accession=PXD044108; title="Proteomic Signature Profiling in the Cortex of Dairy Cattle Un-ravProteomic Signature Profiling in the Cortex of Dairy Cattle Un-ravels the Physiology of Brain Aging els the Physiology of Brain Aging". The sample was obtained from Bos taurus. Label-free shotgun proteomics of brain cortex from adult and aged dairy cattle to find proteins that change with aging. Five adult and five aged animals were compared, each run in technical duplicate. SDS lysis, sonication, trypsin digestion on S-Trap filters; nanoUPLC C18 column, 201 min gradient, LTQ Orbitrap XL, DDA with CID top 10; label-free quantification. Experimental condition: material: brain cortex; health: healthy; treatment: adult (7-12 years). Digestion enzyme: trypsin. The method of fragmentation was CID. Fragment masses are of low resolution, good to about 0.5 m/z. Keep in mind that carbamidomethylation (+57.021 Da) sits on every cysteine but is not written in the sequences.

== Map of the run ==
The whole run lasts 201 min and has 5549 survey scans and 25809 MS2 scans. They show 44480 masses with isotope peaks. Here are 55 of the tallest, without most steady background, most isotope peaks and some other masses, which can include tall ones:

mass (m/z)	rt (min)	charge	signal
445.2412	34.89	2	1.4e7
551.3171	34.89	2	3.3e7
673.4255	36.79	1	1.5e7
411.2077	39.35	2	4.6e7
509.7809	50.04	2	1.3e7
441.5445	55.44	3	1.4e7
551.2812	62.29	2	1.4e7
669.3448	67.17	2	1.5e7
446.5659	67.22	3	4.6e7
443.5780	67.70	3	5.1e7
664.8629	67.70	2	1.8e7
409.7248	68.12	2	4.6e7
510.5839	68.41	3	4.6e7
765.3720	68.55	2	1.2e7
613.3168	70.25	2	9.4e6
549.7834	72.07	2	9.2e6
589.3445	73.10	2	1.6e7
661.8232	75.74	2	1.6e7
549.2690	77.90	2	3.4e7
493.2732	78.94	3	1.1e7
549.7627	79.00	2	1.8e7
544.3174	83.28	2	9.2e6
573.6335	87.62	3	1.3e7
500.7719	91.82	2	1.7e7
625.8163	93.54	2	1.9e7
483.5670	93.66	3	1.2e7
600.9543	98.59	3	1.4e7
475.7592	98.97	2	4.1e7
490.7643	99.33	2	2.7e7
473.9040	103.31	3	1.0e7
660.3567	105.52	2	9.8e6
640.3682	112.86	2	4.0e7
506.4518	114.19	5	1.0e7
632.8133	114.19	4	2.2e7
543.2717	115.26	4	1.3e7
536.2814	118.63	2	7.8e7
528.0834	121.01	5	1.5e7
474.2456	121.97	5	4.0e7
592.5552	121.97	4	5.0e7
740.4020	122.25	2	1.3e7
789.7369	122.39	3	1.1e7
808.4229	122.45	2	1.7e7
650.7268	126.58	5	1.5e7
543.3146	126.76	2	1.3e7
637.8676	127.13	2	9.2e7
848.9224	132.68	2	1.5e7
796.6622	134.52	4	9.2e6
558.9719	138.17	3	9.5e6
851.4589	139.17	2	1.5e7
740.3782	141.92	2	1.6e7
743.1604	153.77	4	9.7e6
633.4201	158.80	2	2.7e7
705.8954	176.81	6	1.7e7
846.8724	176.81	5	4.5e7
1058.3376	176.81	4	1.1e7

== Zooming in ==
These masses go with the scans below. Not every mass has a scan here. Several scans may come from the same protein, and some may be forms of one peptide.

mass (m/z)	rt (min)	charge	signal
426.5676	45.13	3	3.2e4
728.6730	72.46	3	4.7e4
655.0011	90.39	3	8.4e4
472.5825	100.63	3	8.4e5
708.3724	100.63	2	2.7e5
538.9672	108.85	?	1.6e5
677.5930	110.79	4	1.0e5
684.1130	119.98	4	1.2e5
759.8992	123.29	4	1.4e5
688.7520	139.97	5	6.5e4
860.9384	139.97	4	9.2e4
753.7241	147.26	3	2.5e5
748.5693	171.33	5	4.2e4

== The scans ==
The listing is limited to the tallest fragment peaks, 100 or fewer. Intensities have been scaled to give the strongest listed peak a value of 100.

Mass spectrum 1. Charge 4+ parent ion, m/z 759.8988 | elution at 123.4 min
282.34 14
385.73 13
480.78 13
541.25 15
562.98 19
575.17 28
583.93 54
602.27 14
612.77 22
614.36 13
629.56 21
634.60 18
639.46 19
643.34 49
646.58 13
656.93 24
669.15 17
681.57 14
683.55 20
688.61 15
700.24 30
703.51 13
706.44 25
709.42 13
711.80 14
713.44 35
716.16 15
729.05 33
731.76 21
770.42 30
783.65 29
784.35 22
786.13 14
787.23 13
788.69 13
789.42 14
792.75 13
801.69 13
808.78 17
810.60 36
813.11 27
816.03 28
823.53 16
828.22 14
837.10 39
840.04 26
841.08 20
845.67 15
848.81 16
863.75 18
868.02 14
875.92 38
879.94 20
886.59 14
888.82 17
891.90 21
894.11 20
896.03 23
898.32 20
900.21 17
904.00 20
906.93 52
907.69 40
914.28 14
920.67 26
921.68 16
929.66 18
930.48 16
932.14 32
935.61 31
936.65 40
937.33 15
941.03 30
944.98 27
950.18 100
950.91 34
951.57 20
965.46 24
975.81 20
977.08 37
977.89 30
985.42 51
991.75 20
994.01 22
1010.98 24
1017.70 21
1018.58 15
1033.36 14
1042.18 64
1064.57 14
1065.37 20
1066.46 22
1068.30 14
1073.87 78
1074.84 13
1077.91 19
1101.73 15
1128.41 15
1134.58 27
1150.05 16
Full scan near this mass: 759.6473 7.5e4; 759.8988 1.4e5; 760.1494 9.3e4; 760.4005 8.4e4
Interpreted peaks:
583.93: y11^2
875.92: y17^2
541.25: b5
713.44: b7
770.42: b8
643.34: b13^2
786.13: b16^2
906.93: b18^2
935.61: b19^2
985.42: b20^2
Putative peptide: RLEAADGGLDSAELATELGVEHQTVVGAVK as its M+1 isotope 90%

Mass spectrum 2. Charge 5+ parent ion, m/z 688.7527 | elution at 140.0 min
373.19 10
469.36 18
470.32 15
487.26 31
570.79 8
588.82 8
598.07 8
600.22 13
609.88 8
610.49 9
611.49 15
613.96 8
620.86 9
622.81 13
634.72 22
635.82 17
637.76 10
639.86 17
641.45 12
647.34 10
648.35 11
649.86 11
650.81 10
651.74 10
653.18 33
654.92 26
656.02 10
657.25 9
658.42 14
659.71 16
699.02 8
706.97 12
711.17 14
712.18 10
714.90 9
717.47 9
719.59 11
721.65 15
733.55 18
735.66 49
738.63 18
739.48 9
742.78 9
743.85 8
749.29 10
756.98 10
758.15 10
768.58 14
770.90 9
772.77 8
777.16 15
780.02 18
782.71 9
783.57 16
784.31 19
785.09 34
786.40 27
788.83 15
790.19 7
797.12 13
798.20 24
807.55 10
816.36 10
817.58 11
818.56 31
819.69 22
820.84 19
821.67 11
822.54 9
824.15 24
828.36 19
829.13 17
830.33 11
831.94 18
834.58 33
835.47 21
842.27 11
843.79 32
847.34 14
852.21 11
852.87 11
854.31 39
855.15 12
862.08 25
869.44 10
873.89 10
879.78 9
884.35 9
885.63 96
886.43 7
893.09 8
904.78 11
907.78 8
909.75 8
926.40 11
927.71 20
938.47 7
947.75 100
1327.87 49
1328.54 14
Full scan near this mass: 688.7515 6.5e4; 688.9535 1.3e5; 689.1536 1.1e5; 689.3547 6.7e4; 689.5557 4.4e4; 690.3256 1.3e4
Interpreted peaks:
373.19: y3
487.26: y4
600.22: y5
786.40: y6
893.09: y15^2
706.97: b12^2
735.66: b13^2
785.09: b14^2
828.36: b15^2
653.18: b18^3
1327.87: b24^2
885.63: b24^3
947.75: b25^3
843.79: y22^3 or y14^2
Putative peptide: AAEFHKLNCEVLGVSVDSQFTHLAWINTPR 99%

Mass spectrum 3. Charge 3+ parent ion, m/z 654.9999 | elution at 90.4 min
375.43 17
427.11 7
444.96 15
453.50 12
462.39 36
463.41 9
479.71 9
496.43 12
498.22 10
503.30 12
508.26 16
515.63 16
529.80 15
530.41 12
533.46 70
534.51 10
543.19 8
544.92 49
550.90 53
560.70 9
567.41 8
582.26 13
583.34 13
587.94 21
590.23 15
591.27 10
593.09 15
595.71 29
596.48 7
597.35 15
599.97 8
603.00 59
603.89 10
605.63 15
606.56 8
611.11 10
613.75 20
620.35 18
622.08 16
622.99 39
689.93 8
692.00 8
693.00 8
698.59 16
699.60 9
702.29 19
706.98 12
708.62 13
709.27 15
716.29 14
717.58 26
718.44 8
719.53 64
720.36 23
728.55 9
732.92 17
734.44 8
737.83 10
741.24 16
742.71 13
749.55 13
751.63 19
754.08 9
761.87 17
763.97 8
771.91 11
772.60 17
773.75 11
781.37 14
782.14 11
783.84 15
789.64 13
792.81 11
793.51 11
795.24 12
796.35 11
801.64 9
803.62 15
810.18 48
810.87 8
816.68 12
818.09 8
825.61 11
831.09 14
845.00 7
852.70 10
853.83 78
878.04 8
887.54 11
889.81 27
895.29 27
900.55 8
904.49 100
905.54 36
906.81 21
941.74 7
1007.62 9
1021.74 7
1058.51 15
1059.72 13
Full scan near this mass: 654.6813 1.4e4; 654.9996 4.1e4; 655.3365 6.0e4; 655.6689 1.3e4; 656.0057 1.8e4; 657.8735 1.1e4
Interpreted peaks:
375.43: y3
462.39: y4
533.46: y5
719.53: y7
595.71: y11^2
717.58: y13^2
810.18: y15^2
853.83: y16^2
530.41: b6
622.99: b12^2
751.63: b15^2
795.24: b16^2
887.54: y8-H2O
895.29: b18^2 or y17-H2O^2
463.41: y4 M+1
534.51: y5 M+1
720.36: y7 M+1
Putative peptide: GVTSGQEN(deam)GKVWSVASTVR 60%

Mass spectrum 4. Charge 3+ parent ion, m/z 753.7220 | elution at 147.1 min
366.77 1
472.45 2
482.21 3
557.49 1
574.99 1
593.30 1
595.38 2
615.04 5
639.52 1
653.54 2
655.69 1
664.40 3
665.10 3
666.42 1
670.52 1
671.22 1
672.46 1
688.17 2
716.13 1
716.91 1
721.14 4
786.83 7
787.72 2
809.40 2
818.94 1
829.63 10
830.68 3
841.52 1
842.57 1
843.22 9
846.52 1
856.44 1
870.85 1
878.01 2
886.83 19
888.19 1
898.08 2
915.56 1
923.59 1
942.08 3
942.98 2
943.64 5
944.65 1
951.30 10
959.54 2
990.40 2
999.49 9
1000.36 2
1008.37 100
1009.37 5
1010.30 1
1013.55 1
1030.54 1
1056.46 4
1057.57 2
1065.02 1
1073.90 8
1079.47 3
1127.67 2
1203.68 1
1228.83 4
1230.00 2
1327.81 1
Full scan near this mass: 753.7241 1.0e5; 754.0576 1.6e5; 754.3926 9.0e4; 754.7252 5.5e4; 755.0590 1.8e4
Interpreted peaks:
482.21: y4
595.38: y5
829.63: y7
943.64: y8
472.45: y8^2
1056.46: y9
1228.83: y11
615.04: y11^2
664.40: y12^2
721.14: y13^2
786.83: y14^2
843.22: y15^2
886.83: y16^2
951.30: y17^2
1008.37: y18^2
1073.90: y19^2
942.08: y17-H2O^2
830.68: y7 M+1
944.65: y8 M+1
1057.57: y9 M+1
1230.00: y11 M+1
Putative peptide: LMNESLMLVTALNPHIGYDK 99%

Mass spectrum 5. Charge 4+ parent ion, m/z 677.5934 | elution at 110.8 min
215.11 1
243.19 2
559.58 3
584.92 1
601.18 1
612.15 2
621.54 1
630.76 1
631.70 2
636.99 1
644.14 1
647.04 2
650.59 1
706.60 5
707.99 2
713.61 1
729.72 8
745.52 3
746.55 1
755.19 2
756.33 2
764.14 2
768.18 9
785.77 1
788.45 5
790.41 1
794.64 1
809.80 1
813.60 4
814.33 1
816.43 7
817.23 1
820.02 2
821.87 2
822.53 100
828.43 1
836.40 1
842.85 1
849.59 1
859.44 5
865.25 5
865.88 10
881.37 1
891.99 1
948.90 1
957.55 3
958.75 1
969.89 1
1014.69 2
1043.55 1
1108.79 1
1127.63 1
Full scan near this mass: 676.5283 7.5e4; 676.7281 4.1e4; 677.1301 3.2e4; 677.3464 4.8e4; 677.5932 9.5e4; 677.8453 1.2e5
Interpreted peaks:
957.55: y8
706.60: y12^2
647.04: y17^3
768.18: y20^3
822.53: y21^3
865.25: y22^3
729.72: y19^3 or b19-H2O^3
958.75: y8 M+1
Putative peptide: IEYDTFGELKVPNDKYYGAQTVR as its M+1 isotope 60%; else IEYDTFGELKVPN(deam)DKYYGAQTVR 20%
The 1 Da shift has two readings: isotope or deamidation.

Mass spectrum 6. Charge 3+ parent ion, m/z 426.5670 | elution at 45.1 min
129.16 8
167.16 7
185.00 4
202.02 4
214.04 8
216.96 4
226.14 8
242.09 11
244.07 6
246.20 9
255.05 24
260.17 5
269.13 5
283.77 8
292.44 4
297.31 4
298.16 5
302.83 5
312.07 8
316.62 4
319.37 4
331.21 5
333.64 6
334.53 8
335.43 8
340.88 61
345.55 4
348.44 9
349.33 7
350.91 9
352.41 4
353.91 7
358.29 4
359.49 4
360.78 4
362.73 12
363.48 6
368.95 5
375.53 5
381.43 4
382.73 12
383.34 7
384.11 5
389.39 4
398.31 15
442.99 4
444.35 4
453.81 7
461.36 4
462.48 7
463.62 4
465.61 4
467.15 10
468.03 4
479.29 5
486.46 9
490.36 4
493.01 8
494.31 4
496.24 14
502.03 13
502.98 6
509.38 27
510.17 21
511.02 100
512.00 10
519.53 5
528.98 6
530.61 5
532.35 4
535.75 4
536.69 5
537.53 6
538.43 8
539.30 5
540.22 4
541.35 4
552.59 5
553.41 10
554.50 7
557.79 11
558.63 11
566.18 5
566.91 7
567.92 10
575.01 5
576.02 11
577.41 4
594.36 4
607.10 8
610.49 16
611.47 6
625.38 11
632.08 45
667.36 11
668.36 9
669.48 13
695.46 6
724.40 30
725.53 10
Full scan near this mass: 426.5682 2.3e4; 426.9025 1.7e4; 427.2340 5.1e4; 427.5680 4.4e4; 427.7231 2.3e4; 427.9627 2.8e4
Interpreted peaks:
496.24: y4
553.41: y5
610.49: y6
667.36: y7
724.40: y8
362.73: y8^2
511.02: y11^2
129.16: y1-H2O or b2^2
Putative peptide: KKPSIGGGGFSDK 99%

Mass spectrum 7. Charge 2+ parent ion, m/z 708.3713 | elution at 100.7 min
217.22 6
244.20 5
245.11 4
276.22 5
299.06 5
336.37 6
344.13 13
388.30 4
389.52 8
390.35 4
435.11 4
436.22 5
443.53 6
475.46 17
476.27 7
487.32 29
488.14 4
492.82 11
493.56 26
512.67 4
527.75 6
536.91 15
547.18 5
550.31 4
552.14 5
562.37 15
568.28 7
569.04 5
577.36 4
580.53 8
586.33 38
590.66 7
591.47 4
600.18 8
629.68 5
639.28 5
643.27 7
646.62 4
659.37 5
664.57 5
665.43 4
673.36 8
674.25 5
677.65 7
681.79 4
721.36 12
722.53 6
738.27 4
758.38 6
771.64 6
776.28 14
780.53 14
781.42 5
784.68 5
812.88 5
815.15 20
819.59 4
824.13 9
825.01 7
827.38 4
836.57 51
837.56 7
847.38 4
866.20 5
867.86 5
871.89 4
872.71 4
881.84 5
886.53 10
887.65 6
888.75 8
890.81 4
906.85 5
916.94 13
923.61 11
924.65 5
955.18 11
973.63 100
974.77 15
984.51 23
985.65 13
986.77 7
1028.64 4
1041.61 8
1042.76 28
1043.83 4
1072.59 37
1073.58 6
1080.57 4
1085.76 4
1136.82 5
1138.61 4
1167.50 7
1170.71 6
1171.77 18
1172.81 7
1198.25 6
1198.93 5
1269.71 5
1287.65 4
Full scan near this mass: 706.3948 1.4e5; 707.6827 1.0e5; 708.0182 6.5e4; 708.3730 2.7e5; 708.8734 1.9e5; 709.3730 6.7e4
Interpreted peaks:
388.30: y4
664.57: y6
721.36: y7
836.57: y8
973.63: y9
487.32: y9^2
1072.59: y10
536.91: y10^2
1171.77: y11
586.33: y11^2
344.13: b3
580.53: b5
1028.64: b9
600.18: b11^2
1269.71: b12
562.37: b5-H2O
217.22: a2
722.53: y7 M+1
837.56: y8 M+1
974.77: y9 M+1
1073.58: y10 M+1
1172.81: y11 M+1
Putative peptide: MLVVHDGFEGLAK 99%

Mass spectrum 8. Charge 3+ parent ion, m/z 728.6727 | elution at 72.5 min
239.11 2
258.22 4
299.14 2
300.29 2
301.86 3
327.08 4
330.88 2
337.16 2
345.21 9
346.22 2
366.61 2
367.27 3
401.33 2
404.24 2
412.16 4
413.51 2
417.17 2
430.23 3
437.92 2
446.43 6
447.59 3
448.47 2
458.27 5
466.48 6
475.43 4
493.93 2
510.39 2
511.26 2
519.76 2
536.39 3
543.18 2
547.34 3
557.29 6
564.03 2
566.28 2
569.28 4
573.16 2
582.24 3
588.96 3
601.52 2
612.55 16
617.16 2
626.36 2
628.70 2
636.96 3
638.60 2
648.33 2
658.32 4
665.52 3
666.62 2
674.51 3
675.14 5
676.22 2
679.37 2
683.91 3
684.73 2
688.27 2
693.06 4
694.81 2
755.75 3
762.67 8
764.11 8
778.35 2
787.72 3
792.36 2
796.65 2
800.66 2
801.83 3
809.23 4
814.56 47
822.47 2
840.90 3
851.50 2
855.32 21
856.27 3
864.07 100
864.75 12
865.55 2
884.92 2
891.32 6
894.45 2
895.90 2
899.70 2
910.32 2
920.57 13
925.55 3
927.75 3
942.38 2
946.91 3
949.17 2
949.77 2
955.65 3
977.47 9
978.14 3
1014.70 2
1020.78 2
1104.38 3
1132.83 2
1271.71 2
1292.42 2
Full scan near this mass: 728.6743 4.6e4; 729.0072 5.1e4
Interpreted peaks:
258.22: y5^2
612.55: y6
683.91: y13^2
764.11: y14^2
814.56: y15^2
864.07: y16^2
920.57: y17^2
949.17: y18^2
977.47: y19^2
345.21: b4
458.27: b5
557.29: b6
658.32: b7
855.32: y16-H2O^2 or y16-NH3^2
Putative peptide: DDGGIVTCEAQNQALPSGHSK 99%

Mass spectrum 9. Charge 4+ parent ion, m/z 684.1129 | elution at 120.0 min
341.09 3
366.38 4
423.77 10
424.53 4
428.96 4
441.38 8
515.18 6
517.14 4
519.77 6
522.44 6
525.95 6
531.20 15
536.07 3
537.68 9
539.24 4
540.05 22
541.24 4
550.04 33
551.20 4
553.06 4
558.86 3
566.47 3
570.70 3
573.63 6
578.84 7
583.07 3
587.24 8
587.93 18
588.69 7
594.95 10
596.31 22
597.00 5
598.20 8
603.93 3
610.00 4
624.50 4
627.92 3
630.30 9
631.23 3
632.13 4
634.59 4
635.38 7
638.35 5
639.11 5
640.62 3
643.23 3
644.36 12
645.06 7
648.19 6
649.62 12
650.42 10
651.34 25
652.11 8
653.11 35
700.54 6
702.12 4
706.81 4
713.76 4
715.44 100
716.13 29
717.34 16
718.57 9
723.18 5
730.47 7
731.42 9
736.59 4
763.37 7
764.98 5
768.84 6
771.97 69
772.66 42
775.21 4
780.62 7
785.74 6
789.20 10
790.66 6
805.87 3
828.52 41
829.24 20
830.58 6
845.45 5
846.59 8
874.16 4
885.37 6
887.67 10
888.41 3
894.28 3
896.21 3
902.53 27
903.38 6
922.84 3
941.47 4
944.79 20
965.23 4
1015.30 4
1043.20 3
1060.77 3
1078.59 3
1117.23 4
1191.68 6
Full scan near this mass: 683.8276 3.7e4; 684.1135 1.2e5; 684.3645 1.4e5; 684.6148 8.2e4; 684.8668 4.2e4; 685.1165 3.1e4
Interpreted peaks:
731.42: y7
846.59: y8
423.77: y8^2
594.95: y11^2
651.34: y12^2
715.44: y14^2
771.97: y15^2
828.52: y16^2
1078.59: b10
540.05: b10^2
1191.68: b11
596.31: b11^2
653.11: b12^2
944.79: b18^2
Putative peptide: GHLDNISNNLLIGAINVEN(deam)GKANSVR 90%

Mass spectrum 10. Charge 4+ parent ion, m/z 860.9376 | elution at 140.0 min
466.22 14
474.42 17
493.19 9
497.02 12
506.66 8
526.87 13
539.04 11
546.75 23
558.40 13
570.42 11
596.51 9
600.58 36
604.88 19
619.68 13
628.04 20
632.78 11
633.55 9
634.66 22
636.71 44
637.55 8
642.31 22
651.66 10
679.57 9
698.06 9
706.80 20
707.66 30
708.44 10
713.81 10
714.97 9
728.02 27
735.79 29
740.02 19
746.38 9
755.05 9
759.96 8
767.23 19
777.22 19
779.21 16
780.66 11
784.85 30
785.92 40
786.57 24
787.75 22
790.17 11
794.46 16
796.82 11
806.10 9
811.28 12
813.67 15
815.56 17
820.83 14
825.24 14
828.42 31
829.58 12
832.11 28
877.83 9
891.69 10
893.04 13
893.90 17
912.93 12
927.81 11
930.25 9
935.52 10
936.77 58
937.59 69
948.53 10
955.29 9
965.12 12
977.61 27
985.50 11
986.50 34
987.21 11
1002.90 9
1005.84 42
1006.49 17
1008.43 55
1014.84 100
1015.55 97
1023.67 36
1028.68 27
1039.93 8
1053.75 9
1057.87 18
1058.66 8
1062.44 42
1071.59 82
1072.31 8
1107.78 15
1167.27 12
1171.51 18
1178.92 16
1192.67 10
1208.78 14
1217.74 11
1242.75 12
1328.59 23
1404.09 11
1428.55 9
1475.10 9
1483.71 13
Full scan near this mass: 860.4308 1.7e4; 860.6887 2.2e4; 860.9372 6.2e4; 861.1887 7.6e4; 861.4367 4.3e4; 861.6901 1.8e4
Interpreted peaks:
600.58: y5
786.57: y6
1107.78: y9
1208.78: y10
1483.71: y12
785.92: y13^2
893.04: y15^2
936.77: y16^2
986.50: y17^2
1014.84: y18^2
1071.59: b9
828.42: b15^2
935.52: b17^2
1167.27: b21^2
1023.67: b27^3
Putative peptide: AAEFHKLNCEVLGVSVDSQFTHLAWINTPR as its M+1 isotope 90%

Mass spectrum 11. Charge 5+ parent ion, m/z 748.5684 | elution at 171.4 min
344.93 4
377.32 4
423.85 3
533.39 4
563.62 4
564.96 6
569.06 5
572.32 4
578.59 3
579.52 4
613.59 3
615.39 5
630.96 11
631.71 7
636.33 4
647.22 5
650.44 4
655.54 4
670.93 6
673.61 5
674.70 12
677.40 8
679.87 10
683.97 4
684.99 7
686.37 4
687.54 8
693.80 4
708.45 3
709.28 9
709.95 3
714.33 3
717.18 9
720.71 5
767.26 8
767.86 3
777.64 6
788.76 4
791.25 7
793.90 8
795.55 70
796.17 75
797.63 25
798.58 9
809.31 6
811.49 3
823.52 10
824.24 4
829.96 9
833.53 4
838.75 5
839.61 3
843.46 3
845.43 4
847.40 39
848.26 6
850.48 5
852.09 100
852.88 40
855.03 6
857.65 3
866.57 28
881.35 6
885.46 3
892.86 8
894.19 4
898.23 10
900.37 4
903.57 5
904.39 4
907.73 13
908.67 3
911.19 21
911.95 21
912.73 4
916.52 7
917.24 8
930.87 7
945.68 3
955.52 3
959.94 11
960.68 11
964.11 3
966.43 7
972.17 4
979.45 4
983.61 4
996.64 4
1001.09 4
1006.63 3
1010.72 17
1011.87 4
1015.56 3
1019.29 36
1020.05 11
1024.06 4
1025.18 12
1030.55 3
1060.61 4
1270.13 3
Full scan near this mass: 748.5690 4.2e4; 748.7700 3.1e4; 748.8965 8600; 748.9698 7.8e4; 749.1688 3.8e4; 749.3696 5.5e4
Interpreted peaks:
955.52: y8
709.28: y12^2
795.55: y14^2
852.09: y15^2
959.94: y17^2
917.24: b9
1030.55: b10
797.63: b15^2
847.40: b16^2
911.19: b17^2
1019.29: b19^2
Putative peptide: LACNDNSAALLISHIVQSEIGDFDEASDREHLAK 90%

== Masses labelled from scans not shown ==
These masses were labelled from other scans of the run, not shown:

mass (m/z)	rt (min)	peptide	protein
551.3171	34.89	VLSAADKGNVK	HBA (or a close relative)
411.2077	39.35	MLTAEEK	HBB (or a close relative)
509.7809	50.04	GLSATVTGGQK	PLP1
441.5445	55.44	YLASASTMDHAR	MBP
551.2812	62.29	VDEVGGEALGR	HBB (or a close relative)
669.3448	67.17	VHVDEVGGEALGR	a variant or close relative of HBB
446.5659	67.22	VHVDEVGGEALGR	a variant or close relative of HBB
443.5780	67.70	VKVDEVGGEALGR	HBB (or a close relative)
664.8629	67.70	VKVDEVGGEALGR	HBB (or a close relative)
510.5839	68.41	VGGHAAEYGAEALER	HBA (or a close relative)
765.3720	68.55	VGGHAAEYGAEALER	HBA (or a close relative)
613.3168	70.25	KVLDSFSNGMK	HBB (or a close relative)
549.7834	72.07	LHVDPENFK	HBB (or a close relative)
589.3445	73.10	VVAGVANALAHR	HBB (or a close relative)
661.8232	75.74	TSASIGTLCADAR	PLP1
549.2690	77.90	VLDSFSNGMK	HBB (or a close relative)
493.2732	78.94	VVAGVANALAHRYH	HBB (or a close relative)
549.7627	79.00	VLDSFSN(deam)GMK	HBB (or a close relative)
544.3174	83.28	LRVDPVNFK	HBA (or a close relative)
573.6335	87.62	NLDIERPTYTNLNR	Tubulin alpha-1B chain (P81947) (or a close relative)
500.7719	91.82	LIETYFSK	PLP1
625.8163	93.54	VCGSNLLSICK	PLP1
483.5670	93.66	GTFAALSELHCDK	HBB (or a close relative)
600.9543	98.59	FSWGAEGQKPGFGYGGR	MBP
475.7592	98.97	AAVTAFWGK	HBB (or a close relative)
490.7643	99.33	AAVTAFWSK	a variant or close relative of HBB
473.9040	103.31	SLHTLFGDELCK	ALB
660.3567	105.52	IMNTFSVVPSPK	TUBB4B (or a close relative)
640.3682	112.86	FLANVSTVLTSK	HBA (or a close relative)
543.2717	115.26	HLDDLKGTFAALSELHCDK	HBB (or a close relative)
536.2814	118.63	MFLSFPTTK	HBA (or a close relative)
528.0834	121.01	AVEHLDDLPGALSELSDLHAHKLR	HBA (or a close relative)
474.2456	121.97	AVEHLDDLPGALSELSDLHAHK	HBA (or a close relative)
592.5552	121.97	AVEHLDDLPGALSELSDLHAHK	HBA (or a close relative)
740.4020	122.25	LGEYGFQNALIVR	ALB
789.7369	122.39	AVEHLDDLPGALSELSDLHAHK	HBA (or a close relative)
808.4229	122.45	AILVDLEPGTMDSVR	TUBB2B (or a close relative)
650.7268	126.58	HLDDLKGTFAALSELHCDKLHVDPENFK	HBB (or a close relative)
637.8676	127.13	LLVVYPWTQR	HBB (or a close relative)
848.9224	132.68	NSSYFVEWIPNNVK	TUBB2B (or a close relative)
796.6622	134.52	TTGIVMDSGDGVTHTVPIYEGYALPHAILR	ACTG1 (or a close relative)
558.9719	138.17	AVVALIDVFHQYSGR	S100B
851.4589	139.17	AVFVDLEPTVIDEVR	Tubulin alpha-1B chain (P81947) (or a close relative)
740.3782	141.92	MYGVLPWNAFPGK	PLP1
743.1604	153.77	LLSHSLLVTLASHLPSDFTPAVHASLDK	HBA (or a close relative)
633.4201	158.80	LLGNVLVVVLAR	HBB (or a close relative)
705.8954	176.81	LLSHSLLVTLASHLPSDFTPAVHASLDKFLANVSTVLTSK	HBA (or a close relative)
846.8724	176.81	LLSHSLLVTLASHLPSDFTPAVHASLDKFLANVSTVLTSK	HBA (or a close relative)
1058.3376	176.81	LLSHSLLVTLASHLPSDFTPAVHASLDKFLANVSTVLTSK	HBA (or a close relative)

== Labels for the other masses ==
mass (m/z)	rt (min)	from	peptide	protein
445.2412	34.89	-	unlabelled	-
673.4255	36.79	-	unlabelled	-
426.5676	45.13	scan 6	KKPSIGGGGFSDK	CD99L2
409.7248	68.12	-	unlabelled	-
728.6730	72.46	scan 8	DDGGIVTCEAQNQALPSGHSK	CADM4
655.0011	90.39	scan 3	GVTSGQEN(deam)GKVWSVASTVR (uncertain)	CADM4, if the peptide is right
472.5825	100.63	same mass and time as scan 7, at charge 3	MLVVHDGFEGLAK	PFKM
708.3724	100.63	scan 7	MLVVHDGFEGLAK	PFKM
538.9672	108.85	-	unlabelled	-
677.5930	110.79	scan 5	IEYDTFGELKVPNDKYYGAQTVR as its M+1 isotope (uncertain)	Fumarate hydratase, mitochondrial (Q148D3)
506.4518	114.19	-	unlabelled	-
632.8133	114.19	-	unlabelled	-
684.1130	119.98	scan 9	GHLDNISNNLLIGAINVEN(deam)GKANSVR	ACO2
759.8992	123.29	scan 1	RLEAADGGLDSAELATELGVEHQTVVGAVK as its M+1 isotope	FARSA
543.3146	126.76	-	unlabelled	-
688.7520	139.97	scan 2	AAEFHKLNCEVLGVSVDSQFTHLAWINTPR	PRDX2
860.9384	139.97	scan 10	AAEFHKLNCEVLGVSVDSQFTHLAWINTPR as its M+1 isotope	PRDX2
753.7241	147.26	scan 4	LMNESLMLVTALNPHIGYDK	Fumarate hydratase, mitochondrial (Q148D3)
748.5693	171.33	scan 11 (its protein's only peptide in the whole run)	LACNDNSAALLISHIVQSEIGDFDEASDREHLAK	FARP1 (rests on one peptide)

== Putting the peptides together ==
- Scans 4 and 5: 2 peptides of Fumarate hydratase, mitochondrial (FH, Q148D3). These scans cover residues 52-74 and 448-467 of its 510 residues.